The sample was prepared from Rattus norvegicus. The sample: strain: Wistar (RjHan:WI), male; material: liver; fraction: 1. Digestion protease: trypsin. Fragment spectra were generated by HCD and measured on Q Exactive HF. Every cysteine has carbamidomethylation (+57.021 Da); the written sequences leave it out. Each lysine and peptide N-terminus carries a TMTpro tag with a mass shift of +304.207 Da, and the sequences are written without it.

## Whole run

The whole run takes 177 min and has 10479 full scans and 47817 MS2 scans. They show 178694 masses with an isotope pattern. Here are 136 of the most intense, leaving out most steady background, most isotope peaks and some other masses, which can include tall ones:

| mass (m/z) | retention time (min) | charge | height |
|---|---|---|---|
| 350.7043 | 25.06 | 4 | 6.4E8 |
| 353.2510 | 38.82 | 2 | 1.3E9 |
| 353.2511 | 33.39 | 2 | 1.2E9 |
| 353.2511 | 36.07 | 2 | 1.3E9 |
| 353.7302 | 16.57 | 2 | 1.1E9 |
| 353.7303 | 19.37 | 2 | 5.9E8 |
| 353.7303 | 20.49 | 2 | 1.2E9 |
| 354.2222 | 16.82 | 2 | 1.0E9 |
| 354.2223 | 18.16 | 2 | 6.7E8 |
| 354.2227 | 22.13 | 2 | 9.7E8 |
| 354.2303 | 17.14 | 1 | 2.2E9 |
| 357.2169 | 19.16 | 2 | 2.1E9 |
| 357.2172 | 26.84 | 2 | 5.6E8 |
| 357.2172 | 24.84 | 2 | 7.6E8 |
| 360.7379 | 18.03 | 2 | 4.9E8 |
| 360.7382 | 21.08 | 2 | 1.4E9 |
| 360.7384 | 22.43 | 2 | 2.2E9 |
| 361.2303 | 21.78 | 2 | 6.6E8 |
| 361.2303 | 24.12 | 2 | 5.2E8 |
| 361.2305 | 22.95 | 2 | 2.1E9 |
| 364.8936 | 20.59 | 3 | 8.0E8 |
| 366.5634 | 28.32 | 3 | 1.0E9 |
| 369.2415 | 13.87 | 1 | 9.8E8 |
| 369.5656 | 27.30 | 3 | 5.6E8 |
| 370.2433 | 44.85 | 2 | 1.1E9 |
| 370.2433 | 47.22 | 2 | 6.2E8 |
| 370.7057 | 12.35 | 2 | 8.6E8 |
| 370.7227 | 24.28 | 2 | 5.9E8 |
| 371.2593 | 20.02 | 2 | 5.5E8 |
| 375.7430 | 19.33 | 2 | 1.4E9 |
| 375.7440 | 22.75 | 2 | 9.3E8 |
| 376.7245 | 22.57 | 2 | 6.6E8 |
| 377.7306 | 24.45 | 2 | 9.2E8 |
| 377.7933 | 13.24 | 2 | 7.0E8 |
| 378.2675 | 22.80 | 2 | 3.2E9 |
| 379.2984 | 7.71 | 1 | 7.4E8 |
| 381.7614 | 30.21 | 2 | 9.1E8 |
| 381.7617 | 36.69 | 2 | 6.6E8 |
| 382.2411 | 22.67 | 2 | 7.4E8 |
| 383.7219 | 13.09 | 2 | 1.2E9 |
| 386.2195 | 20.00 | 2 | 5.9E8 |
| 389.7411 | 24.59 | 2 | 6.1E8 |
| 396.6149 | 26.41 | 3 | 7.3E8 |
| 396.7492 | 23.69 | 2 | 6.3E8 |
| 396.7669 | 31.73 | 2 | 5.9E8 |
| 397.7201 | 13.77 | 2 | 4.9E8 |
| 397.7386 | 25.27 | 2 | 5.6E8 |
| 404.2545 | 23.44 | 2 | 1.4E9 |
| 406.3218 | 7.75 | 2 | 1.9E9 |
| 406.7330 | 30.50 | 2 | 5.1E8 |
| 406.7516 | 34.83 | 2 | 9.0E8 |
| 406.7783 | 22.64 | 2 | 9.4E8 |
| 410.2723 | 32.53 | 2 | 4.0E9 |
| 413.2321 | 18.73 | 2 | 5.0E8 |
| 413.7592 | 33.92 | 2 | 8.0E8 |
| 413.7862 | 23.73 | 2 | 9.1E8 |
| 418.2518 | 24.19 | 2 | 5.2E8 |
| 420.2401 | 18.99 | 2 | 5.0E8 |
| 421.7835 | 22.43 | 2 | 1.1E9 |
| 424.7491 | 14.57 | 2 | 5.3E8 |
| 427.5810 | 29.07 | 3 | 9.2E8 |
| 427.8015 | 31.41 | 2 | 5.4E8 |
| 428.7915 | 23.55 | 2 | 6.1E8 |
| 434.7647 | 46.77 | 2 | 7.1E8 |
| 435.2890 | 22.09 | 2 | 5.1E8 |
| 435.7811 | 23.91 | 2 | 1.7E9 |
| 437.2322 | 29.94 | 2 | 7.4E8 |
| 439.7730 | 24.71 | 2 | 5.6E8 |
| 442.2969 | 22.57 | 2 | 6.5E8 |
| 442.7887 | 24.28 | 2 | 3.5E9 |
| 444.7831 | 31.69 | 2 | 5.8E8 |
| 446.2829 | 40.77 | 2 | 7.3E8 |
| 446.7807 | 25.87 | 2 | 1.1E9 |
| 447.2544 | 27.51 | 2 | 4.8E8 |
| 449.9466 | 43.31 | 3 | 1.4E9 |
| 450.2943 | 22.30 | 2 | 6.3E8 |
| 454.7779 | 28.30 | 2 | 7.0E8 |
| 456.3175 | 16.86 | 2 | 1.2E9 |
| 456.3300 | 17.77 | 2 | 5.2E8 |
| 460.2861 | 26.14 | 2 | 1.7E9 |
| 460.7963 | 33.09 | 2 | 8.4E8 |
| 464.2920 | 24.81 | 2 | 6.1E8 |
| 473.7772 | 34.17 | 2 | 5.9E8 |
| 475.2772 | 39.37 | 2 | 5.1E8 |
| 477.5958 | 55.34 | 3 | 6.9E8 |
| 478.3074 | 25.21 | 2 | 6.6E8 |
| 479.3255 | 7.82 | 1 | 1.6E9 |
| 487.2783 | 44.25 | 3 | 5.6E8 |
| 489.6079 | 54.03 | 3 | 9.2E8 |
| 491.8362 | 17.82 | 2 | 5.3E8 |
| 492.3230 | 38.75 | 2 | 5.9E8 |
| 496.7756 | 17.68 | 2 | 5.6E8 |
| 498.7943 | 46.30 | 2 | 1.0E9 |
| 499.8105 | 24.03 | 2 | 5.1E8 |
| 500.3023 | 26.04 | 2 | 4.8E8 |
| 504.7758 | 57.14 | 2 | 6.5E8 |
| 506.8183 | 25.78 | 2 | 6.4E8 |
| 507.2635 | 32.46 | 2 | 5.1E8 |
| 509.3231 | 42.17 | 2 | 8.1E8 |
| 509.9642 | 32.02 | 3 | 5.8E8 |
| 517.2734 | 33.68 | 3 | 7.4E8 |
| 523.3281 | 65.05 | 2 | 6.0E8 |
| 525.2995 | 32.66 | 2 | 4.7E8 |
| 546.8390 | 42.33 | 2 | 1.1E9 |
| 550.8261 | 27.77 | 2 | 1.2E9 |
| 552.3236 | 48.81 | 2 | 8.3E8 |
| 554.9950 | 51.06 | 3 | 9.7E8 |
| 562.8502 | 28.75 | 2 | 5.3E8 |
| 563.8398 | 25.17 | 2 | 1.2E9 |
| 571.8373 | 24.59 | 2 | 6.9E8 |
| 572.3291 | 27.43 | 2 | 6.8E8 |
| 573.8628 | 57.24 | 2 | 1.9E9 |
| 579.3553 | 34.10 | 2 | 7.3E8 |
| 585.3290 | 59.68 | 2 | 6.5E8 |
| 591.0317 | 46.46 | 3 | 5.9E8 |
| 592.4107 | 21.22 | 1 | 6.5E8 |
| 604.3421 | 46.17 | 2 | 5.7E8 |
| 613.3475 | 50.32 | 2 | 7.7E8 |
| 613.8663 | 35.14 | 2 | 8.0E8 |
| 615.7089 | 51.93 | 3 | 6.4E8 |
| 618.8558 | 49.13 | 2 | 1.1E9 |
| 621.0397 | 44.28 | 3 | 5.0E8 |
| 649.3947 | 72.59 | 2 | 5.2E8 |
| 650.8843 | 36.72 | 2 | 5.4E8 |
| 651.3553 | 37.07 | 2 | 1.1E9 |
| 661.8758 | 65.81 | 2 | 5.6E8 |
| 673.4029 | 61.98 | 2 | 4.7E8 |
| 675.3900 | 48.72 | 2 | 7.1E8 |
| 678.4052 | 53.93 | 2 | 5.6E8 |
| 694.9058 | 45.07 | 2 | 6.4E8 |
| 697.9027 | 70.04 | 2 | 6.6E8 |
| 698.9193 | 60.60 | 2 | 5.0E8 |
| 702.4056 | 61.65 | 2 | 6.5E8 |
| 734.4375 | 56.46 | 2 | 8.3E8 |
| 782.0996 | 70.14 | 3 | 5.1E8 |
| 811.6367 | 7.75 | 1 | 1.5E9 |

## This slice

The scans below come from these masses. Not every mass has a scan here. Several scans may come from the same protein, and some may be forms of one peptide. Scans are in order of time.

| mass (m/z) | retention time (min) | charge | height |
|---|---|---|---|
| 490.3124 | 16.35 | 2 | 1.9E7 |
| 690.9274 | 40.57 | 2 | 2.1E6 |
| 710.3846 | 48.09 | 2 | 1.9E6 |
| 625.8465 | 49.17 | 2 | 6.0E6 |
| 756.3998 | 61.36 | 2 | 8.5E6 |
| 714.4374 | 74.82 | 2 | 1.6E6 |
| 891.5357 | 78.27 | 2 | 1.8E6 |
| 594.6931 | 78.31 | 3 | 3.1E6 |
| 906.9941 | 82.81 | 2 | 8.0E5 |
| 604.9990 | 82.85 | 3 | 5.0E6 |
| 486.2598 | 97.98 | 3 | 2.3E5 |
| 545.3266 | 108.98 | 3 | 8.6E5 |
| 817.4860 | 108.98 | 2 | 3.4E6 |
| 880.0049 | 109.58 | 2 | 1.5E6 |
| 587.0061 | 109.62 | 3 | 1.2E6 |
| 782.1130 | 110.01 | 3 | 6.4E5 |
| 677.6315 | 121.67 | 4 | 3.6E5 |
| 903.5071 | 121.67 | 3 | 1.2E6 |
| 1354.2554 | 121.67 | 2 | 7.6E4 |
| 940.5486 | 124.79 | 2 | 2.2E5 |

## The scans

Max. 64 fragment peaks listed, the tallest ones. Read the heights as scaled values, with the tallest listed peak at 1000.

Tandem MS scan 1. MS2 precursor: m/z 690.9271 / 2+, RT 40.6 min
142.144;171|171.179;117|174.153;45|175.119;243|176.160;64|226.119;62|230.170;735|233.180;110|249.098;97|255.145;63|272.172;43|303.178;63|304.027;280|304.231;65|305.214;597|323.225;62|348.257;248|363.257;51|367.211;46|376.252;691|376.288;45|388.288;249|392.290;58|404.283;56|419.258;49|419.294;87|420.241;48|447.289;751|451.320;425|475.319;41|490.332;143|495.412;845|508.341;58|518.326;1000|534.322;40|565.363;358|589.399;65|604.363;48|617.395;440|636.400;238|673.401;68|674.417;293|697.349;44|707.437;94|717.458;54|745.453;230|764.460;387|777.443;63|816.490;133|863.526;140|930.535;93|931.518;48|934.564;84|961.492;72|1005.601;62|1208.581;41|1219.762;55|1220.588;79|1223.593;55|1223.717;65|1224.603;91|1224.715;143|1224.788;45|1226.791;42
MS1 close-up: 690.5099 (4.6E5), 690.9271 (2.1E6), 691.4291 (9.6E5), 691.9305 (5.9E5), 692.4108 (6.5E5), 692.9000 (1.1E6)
Marked peaks:
451.320,y1+
565.363,y2+
636.400,y3+
707.437,y4+
764.460,y5+
863.526,y6+
934.564,y7+
1005.601,y8+
376.252,b1+
447.289,b2+
518.326,b3+
617.395,b4+
674.417,b5+
745.453,b6+
816.490,b7+
930.535,b8+
348.257,a1+
419.294,a2+
490.332,a3+
589.399,a4+
717.458,a6+
305.214,cleaved tag
Interpretation: AAAVGAANK
Confidence: confident
From: Vinculin (Vcl, P85972)

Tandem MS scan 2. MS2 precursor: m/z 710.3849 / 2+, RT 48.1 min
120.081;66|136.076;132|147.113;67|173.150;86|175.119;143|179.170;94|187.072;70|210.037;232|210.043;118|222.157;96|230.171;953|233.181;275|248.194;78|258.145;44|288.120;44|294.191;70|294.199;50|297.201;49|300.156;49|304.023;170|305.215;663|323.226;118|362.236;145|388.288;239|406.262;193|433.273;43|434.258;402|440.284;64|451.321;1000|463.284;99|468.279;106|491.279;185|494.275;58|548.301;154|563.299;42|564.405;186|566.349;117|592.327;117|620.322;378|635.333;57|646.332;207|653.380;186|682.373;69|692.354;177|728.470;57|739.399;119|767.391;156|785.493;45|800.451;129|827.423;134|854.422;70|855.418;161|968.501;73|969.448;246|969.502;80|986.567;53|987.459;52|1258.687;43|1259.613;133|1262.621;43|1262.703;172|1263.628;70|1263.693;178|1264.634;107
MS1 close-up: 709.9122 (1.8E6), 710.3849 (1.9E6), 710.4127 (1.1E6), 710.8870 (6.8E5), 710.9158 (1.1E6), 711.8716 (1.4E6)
Marked peaks:
451.321,y1+
566.349,y2+
653.380,y3+
800.451,y4+
362.236,b1+
491.279,b2+
620.322,b3+
767.391,b4+
854.422,b5+
969.448,b6+
463.284,a2+
592.327,a3+
739.399,a4+
120.081,Imm-F
305.215,cleaved tag
Interpretation: GEEFSDK
Confidence: confident
From: Cytochrome P450 2C70 (Cyp2c70, P19225)
Probable co-eluting peptide: ENSGYLK (2+, m/z 709.91): b2+ 548.301, y2+ 564.405, b3+ 635.333, b4+ 692.354, b5+ 855.418, b6+ 968.501

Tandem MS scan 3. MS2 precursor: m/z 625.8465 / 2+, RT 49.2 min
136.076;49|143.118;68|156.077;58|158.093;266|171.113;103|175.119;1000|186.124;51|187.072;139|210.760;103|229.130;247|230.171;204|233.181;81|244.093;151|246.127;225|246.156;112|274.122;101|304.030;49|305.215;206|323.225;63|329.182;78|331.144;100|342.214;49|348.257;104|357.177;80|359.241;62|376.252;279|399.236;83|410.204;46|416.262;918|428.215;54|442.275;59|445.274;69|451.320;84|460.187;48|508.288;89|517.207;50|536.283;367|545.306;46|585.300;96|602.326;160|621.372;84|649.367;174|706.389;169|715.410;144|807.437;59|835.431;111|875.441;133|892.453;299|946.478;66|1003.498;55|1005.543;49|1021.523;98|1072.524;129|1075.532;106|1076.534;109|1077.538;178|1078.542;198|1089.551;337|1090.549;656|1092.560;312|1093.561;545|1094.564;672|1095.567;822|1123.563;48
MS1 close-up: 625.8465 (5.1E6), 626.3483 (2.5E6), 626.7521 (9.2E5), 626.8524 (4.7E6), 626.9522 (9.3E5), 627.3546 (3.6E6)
Marked peaks:
175.119,y1+
246.156,y2+
359.241,y3+
416.262,y4+
545.306,y5+
602.326,y6+
715.410,y7+
875.441,y8+
376.252,b1+
536.283,b2+
649.367,b3+
706.389,b4+
835.431,b5+
892.453,b6+
1005.543,b7+
158.093,y1-NH3+
229.130,y2-NH3+
342.214,y3-NH3+
399.236,y4-NH3+
585.300,y6-NH3+
348.257,a1+
508.288,a2+
621.372,a3+
807.437,a5+
143.118,int IG-CO
171.113,int IG
187.072,int GE
244.093,int GEG
246.127,int CI-CO
274.122,int CI
331.144,int CIG
357.177,int IGEG
460.187,int CIGE
305.215,cleaved tag
Interpretation: ACIGEGLAR
Confidence: confident
From: Cytochrome P450 2C70 (Cyp2c70, P19225)

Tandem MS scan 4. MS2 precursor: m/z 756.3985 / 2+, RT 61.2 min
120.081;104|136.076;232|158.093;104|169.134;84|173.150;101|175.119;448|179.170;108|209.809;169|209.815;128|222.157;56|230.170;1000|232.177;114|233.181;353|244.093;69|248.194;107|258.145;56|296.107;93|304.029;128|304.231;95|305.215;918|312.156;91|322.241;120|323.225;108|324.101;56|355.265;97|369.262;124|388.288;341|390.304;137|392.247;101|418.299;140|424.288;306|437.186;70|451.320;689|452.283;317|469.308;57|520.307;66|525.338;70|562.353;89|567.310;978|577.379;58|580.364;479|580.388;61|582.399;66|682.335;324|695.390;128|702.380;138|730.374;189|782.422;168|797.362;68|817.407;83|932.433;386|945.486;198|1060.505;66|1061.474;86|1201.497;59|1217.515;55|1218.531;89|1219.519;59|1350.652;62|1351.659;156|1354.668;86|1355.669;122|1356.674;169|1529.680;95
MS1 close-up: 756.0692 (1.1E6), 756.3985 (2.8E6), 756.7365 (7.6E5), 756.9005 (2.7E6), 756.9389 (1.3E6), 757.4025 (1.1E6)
Marked peaks:
451.320,y1+
580.364,y2+
695.390,y3+
782.422,y4+
945.486,y5+
1060.505,y6+
452.283,b1+
567.310,b2+
730.374,b3+
817.407,b4+
932.433,b5+
1061.474,b6+
562.353,y2-H2O+
424.288,a1+
702.380,a3+
120.081,Imm-F
136.076,Imm-Y
305.215,cleaved tag
Interpretation: FDYSDEK
Confidence: confident
From: Cytochrome P450 2C70 (Cyp2c70, P19225)

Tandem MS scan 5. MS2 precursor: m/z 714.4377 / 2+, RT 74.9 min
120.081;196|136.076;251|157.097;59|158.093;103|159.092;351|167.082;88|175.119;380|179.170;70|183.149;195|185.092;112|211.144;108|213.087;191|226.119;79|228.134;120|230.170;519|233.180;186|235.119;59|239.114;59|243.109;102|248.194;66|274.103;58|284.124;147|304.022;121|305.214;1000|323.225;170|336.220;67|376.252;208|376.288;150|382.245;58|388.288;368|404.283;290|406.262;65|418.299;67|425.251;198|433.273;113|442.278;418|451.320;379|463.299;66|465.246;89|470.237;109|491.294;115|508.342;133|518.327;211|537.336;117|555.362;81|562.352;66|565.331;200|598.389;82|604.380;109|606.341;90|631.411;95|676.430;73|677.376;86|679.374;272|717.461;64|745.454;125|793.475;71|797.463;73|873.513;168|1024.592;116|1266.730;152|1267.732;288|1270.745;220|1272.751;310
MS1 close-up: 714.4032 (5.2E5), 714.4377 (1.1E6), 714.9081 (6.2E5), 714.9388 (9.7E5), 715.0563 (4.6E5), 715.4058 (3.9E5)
Marked peaks:
175.119,y1+
442.278,y4+
555.362,y5+
797.463,y7+
1024.592,y9+
404.283,b1+
518.327,b2+
631.411,b3+
745.454,b4+
873.513,b5+
158.093,y1-NH3+
425.251,y4-NH3+
376.288,a1+
717.461,a4+
470.237,int NLNQ
305.214,cleaved tag
Interpretation: VNLNQIPLGR
Confidence: confident
From: SPRY domain-containing protein 7 (Spryd7, Q5M7T2)

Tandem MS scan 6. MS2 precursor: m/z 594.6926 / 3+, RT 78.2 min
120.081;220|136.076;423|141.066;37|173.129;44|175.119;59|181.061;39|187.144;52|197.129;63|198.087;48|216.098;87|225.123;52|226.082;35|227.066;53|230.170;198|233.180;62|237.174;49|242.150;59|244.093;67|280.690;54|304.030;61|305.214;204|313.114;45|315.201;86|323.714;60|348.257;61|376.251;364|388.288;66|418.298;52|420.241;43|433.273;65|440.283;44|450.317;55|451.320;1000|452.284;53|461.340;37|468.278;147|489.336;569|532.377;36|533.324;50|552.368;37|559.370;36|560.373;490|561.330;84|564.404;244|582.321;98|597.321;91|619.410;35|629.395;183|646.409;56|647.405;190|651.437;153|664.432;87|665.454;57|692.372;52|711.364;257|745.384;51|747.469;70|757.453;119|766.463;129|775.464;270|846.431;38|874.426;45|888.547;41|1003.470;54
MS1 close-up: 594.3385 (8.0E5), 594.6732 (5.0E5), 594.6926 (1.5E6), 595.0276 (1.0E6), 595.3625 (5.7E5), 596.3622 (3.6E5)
Marked peaks:
451.320,y1+
564.404,y2+
651.437,y3+
766.463,y4+
376.251,b1+
489.336,b2+
560.373,b3+
647.405,b4+
775.464,b5+
888.547,b6+
629.395,b4-H2O+
757.453,b5-H2O+
348.257,a1+
461.340,a2+
532.377,a3+
619.410,a4+
747.469,a5+
198.087,int SQ-H2O
216.098,int SQ
242.150,int QL
244.093,int QD
305.214,cleaved tag
Interpretation: ALASQLQDSLK
Confidence: confident
From: Vinculin (Vcl, P85972)

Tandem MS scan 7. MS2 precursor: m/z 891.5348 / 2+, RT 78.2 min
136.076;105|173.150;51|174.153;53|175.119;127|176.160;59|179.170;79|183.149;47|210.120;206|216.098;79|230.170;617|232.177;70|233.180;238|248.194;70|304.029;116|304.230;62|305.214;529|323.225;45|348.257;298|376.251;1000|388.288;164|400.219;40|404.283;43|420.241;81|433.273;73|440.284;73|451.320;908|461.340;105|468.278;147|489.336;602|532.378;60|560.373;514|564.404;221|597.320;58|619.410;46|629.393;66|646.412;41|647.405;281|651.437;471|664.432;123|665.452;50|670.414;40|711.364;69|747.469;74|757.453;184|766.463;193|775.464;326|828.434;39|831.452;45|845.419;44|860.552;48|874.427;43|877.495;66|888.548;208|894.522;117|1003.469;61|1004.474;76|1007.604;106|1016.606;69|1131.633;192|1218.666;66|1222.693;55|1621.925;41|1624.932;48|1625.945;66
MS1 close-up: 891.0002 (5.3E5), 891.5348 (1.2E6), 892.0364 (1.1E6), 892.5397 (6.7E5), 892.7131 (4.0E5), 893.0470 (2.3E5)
Same neutral mass as scan 6, at another charge and at about the same time. Recurring here: scan 6's b3+, b4+, b5+, b6+, y1+, y2+, y3+ and y4+.
Marked peaks:
451.320,y1+
564.404,y2+
651.437,y3+
766.463,y4+
894.522,y5+
1007.604,y6+
1222.693,y8+
376.251,b1+
489.336,b2+
560.373,b3+
647.405,b4+
775.464,b5+
888.548,b6+
1016.606,b7+
1131.633,b8+
1218.666,b9+
877.495,y5-NH3+
629.393,b4-H2O+
757.453,b5-H2O+
348.257,a1+
461.340,a2+
532.378,a3+
619.410,a4+
747.469,a5+
860.552,a6+
216.098,int SQ
400.219,int LASQ
305.214,cleaved tag
Interpretation: ALASQLQDSLK
Confidence: confident
From: Vinculin (Vcl, P85972)

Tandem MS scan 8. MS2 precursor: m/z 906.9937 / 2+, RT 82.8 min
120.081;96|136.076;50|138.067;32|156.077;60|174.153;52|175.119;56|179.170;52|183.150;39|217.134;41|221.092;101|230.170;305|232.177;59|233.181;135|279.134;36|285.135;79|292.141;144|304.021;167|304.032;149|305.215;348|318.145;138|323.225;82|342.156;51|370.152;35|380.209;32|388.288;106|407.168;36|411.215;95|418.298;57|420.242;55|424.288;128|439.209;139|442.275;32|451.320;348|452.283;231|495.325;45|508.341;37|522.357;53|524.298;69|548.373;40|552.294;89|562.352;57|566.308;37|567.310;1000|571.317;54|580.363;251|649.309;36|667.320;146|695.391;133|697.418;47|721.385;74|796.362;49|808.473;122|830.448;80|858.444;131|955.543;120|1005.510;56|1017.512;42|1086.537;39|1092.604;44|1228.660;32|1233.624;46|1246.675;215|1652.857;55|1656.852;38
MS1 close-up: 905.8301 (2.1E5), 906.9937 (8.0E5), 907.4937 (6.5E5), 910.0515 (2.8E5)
Marked peaks:
451.320,y1+
580.363,y2+
695.391,y3+
808.473,y4+
955.543,y5+
1092.604,y6+
1246.675,y8+
452.283,b1+
567.310,b2+
721.385,b4+
858.444,b5+
1005.510,b6+
1233.624,b8+
562.352,y2-H2O+
566.308,y7-H2O++
1228.660,y8-H2O+
424.288,a1+
830.448,a5+
285.135,int HF
292.141,int PGH
342.156,int GHF
407.168,int DPGH
439.209,int PGHF
552.294,int PGHFL
667.320,int PGHFLD
120.081,Imm-F
305.215,cleaved tag
Interpretation: FDPGHFLDEK
Confidence: confident
From: Cytochrome P450 2C70 (Cyp2c70, P19225)

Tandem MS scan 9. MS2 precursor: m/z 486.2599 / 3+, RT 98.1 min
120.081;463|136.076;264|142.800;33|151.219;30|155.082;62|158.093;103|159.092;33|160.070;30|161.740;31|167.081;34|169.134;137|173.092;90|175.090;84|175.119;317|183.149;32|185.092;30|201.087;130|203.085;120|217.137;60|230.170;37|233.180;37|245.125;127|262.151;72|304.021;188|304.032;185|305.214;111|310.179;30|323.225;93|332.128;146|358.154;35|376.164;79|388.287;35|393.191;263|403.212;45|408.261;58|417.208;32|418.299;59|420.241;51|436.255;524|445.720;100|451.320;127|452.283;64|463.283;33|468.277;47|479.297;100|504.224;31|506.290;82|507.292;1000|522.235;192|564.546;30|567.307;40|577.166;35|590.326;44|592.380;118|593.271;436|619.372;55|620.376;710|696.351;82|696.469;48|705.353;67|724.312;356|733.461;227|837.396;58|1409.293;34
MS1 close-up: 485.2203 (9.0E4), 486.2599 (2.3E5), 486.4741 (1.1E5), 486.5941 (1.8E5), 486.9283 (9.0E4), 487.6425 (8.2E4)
Marked peaks:
175.119,y1+
262.151,y2+
393.191,y3+
522.235,y4+
593.271,y5+
724.312,y6+
837.396,y7+
436.255,b1+
507.292,b2+
620.376,b3+
733.461,b4+
158.093,y1-NH3+
245.125,y2-NH3+
376.164,y3-NH3+
504.224,y4-H2O+
408.261,a1+
479.297,a2+
592.380,a3+
173.092,int AE-CO
175.090,int MA-CO
201.087,int AE
203.085,int MA
332.128,int MAE
305.214,cleaved tag
Interpretation: MALLMAEMSR
Confidence: confident
From: Vinculin (Vcl, P85972)

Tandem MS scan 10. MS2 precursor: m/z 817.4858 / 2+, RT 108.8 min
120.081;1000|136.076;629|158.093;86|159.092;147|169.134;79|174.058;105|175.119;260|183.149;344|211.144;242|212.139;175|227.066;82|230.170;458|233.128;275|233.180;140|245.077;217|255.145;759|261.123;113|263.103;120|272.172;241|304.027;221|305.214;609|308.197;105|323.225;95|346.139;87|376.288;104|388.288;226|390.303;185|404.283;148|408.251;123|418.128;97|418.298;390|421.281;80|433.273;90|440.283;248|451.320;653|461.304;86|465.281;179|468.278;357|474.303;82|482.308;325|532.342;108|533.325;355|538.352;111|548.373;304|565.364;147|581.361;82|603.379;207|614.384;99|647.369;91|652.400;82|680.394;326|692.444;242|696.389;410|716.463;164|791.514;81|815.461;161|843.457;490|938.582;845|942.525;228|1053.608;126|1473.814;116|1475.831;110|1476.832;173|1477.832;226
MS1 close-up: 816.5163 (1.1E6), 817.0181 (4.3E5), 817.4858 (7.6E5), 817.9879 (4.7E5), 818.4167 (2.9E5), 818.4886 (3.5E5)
Marked peaks:
175.119,y1+
272.172,y2+
482.308,y4+
692.444,y6+
791.514,y7+
938.582,y8+
1053.608,y9+
468.278,b1+
581.361,b2+
696.389,b3+
843.457,b4+
942.525,b5+
158.093,y1-NH3+
255.145,y2-NH3+
465.281,y4-NH3+
440.283,a1+
815.461,a4+
183.149,int PI-CO
211.144,int PI
263.103,int DF
308.197,int PIP
421.281,int PIPL
120.081,Imm-F
136.076,Imm-Y
305.214,cleaved tag
Interpretation: YIDFVPIPLPR
Confidence: confident
From: Cytochrome P450 2C70 (Cyp2c70, P19225)

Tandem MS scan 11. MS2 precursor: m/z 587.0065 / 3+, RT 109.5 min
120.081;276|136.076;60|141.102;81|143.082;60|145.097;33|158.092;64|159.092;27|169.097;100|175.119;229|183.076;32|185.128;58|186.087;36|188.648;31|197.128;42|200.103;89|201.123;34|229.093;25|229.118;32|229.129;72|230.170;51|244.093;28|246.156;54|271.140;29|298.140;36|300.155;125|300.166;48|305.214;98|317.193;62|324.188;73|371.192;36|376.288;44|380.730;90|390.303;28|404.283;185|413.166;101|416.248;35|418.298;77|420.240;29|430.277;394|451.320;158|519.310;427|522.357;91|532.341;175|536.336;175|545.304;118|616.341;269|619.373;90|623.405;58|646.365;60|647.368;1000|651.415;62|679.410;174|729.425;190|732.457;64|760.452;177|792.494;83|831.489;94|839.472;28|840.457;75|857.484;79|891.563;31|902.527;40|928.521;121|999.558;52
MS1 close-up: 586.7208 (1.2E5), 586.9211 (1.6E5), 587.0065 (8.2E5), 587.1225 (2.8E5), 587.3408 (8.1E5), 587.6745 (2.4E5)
Marked peaks:
175.119,y1+
246.156,y2+
317.193,y3+
430.277,y4+
545.304,y5+
616.341,y6+
729.425,y7+
857.484,y8+
928.521,y9+
999.558,y10+
404.283,b1+
519.310,b2+
647.368,b3+
760.452,b4+
831.489,b5+
902.527,b6+
158.092,y1-NH3+
229.129,y2-NH3+
300.166,y3-NH3+
839.472,y8-H2O+
840.457,y8-NH3+
420.240,y8-H2O++
376.288,a1+
619.373,a3+
732.457,a4+
143.082,int AA
185.128,int LA
200.103,int AQ
201.123,int DL-CO
229.118,int DL
244.093,int DQ
271.140,int AAQ
300.155,int LAD
371.192,int ADLA
305.214,cleaved tag
Interpretation: VDQLAAQLADLAAR
Confidence: confident
From: Vinculin (Vcl, P85972)

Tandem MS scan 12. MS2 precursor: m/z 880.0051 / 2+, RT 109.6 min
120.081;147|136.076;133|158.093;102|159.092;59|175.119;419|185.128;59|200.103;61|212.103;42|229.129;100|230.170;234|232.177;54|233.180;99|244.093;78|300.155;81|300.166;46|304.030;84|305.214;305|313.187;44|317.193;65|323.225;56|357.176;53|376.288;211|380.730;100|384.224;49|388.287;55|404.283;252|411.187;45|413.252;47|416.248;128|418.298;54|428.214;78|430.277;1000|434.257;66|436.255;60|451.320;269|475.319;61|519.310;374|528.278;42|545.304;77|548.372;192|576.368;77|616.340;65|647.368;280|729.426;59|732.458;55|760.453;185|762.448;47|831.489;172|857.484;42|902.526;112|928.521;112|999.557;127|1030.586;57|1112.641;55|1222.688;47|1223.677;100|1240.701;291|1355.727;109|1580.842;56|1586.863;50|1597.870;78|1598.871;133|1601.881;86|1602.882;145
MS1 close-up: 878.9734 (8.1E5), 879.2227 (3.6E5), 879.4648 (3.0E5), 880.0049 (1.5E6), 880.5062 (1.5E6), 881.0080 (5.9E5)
The same neutral mass as scan 11, in a different charge state and at about the same time. The peaks in common include that scan's y3+, y4+, y5+, y6+, y7+, y8+, y9+ and y10+.
Marked peaks:
175.119,y1+
317.193,y3+
430.277,y4+
545.304,y5+
616.340,y6+
729.426,y7+
857.484,y8+
928.521,y9+
999.557,y10+
1112.641,y11+
1240.701,y12+
1355.727,y13+
404.283,b1+
519.310,b2+
647.368,b3+
760.453,b4+
831.489,b5+
902.526,b6+
1030.586,b7+
158.093,y1-NH3+
229.129,y2-NH3+
300.166,y3-NH3+
413.252,y4-NH3+
528.278,y5-NH3+
1222.688,y12-H2O+
1223.677,y12-NH3+
376.288,a1+
732.458,a4+
185.128,int LA
200.103,int AQ
244.093,int DQ
300.155,int LAD
313.187,int QLA
357.176,int DQL
384.224,int QLAA
428.214,int DQLA
305.214,cleaved tag
Interpretation: VDQLAAQLADLAAR
Confidence: confident
From: Vinculin (Vcl, P85972)

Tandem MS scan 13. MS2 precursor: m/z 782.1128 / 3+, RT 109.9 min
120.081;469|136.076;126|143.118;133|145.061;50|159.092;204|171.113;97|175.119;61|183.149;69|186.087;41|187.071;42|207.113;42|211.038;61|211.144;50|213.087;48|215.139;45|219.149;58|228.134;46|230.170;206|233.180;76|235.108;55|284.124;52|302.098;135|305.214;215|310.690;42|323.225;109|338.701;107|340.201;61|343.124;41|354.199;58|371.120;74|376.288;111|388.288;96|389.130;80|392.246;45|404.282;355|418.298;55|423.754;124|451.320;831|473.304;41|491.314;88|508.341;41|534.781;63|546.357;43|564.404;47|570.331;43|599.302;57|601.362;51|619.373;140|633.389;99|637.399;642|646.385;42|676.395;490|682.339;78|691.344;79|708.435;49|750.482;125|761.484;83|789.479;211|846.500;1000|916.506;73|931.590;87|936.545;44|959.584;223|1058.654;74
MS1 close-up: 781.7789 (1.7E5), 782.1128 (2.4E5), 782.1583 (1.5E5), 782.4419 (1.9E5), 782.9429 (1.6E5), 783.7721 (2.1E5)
Marked peaks:
451.320,y1+
637.399,y2+
750.482,y3+
936.545,y5+
404.282,b1+
491.314,b2+
619.373,b3+
676.395,b4+
789.479,b5+
846.500,b6+
959.584,b7+
1058.654,b8+
310.690,y2-NH3++
473.304,b2-H2O+
601.362,b3-H2O+
376.288,a1+
761.484,a5+
931.590,a7+
143.118,int GL-CO
171.113,int GL
186.087,int QG
187.071,int GE
207.113,int FS-CO
228.134,int GLG
235.108,int FS
302.098,int N(deam)GE
389.130,int SN(deam)GE
120.081,Imm-F
159.092,Imm-W
305.214,cleaved tag
Interpretation: VSQGLGIVFSN(deam)GEIWK with an M+1 precursor
Confidence: fairly confident
From: Cytochrome P450 2C70 (Cyp2c70, P19225)

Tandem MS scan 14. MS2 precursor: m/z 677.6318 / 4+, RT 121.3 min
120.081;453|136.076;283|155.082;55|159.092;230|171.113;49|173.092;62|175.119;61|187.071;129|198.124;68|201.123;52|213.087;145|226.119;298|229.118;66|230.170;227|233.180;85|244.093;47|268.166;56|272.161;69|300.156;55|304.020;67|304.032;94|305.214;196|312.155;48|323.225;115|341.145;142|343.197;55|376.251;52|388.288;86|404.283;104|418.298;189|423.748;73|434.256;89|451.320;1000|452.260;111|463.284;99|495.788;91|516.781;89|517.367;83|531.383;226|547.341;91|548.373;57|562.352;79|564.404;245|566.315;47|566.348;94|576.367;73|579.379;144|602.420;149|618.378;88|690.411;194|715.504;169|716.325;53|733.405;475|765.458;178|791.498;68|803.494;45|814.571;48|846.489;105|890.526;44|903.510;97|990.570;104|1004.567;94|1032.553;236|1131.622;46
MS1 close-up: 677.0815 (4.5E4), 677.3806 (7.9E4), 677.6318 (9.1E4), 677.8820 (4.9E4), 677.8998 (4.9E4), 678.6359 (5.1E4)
Marked peaks:
451.320,y1+
564.404,y2+
376.251,b1+
463.284,b2+
576.367,b3+
690.411,b4+
803.494,b5+
890.526,b6+
1004.567,b7+
548.373,a3+
341.145,int PQD
716.325,int PQDFID
120.081,Imm-F
136.076,Imm-Y
305.214,cleaved tag
Interpretation: ASLNLSNPQDFIDYFLIK with an M+1 precursor
Confidence: confident
From: Cytochrome P450 2C70 (Cyp2c70, P19225)

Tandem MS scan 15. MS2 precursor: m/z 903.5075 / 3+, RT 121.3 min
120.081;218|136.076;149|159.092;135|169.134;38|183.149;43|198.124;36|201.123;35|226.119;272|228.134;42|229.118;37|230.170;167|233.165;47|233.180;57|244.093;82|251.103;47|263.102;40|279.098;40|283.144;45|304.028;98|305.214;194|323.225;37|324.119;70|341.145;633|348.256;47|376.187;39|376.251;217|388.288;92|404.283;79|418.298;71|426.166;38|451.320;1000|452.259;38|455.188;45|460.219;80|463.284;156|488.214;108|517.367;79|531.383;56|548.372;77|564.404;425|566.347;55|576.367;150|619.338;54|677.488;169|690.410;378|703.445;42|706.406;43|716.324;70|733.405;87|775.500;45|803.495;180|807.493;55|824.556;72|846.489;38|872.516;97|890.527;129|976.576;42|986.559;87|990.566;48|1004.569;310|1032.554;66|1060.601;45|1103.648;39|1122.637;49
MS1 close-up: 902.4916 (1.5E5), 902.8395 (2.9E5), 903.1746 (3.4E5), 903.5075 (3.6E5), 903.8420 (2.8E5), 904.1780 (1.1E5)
Marked peaks:
451.320,y1+
564.404,y2+
677.488,y3+
824.556,y4+
376.251,b1+
463.284,b2+
576.367,b3+
690.410,b4+
803.495,b5+
890.527,b6+
1004.569,b7+
872.516,b6-H2O+
986.559,b7-H2O+
348.256,a1+
548.372,a3+
775.500,a5+
976.576,a7+
198.124,int PQ-CO
201.123,int SL
226.119,int PQ
228.134,int LN
229.118,int ID
244.093,int QD
251.103,int DY-CO
263.102,int DF
279.098,int DY
341.145,int PQD
376.187,int DFI
426.166,int DYF
455.188,int NPQD
488.214,int PQDF
716.324,int PQDFID
120.081,Imm-F
136.076,Imm-Y
305.214,cleaved tag
Interpretation: ASLNLSNPQDFIDYFLIK with an M+2 precursor
Confidence: confident
From: Cytochrome P450 2C70 (Cyp2c70, P19225)

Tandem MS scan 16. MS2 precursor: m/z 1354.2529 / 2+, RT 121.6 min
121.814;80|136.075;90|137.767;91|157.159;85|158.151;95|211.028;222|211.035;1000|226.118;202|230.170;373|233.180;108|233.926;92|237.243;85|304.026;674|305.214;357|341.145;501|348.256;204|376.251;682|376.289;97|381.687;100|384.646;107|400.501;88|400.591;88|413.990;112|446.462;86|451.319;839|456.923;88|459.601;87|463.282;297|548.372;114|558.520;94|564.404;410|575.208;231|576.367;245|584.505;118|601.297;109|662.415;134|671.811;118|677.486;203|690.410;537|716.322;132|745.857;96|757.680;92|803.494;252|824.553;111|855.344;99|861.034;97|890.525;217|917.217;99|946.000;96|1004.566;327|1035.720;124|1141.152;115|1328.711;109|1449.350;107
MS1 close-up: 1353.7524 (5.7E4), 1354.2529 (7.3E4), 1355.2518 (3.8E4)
Marked peaks:
451.319,y1+
564.404,y2+
677.486,y3+
824.553,y4+
376.251,b1+
463.282,b2+
576.367,b3+
690.410,b4+
803.494,b5+
890.525,b6+
1004.566,b7+
348.256,a1+
548.372,a3+
662.415,a4+
341.145,int PQD
601.297,int PQDFI
716.322,int PQDFID
136.075,Imm-Y
305.214,cleaved tag
Interpretation: ASLNLSNPQDFIDYFLIK with an M+1 precursor
Confidence: confident
From: Cytochrome P450 2C70 (Cyp2c70, P19225)

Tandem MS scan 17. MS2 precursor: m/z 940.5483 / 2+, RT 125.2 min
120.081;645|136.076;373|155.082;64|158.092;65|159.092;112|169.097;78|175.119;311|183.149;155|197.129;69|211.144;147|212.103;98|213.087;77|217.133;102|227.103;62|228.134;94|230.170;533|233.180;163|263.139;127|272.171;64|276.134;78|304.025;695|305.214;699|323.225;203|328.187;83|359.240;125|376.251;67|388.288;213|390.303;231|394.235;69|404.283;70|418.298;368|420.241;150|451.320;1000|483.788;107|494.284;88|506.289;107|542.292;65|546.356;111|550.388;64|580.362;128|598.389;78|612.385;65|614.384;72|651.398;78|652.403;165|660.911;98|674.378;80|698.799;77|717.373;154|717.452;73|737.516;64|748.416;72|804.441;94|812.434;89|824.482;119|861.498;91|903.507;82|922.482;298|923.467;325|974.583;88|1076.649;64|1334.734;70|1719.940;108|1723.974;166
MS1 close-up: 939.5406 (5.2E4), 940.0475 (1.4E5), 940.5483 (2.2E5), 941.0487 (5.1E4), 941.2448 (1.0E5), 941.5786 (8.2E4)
Marked peaks:
175.119,y1+
359.240,y3+
418.298,b1+
546.356,b2+
804.441,b4+
903.507,b5+
158.092,y1-NH3+
390.303,a1+
136.076,Imm-Y
305.214,cleaved tag
Interpretation: IQEEVVYLLEALR with an M+1 precursor
Confidence: leaning
From: Cytochrome P450 2C70 (Cyp2c70, P19225), if the peptide is right

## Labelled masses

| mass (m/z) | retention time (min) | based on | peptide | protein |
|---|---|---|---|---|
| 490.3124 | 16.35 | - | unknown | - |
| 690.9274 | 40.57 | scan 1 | AAAVGAANK | Vcl |
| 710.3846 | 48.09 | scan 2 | GEEFSDK | Cyp2c70 |
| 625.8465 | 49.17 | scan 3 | ACIGEGLAR | Cyp2c70 |
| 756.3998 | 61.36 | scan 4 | FDYSDEK | Cyp2c70 |
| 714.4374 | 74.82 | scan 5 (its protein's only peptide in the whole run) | VNLNQIPLGR | Spryd7 (rests on one peptide) |
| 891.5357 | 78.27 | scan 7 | ALASQLQDSLK | Vcl |
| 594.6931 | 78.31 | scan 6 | ALASQLQDSLK | Vcl |
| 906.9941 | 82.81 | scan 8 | FDPGHFLDEK | Cyp2c70 |
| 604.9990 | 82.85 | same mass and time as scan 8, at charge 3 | FDPGHFLDEK | Cyp2c70 |
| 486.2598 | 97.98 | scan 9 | MALLMAEMSR | Vcl |
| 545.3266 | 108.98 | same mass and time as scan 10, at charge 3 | YIDFVPIPLPR | Cyp2c70 |
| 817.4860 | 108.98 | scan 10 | YIDFVPIPLPR | Cyp2c70 |
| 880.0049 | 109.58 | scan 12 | VDQLAAQLADLAAR | Vcl |
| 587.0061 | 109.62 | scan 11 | VDQLAAQLADLAAR | Vcl |
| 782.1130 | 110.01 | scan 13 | VSQGLGIVFSN(deam)GEIWK with an M+1 precursor | Cyp2c70 |
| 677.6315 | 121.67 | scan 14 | ASLNLSNPQDFIDYFLIK with an M+1 precursor | Cyp2c70 |
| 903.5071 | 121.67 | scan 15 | ASLNLSNPQDFIDYFLIK with an M+2 precursor | Cyp2c70 |
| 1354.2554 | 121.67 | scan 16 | ASLNLSNPQDFIDYFLIK with an M+1 precursor | Cyp2c70 |
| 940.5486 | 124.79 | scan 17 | IQEEVVYLLEALR with an M+1 precursor (uncertain) | Cyp2c70, if the peptide is right |

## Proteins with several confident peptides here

- Scans 1, 6, 7, 9, 11 and 12: 4 peptides of Vinculin (Vcl, P85972). These scans cover residues 548-561, 571-581, 647-655 and 926-935 of its 1066 residues.
- Scans 2, 3, 4, 8, 10, 13, 14, 15 and 16: 7 peptides of Cytochrome P450 2C70 (Cyp2c70, P19225). These scans cover residues 91-97, 106-121, 187-193, 252-269, 357-367, 406-415 and 433-441 of its 489 residues. Scan 17 may belong here too.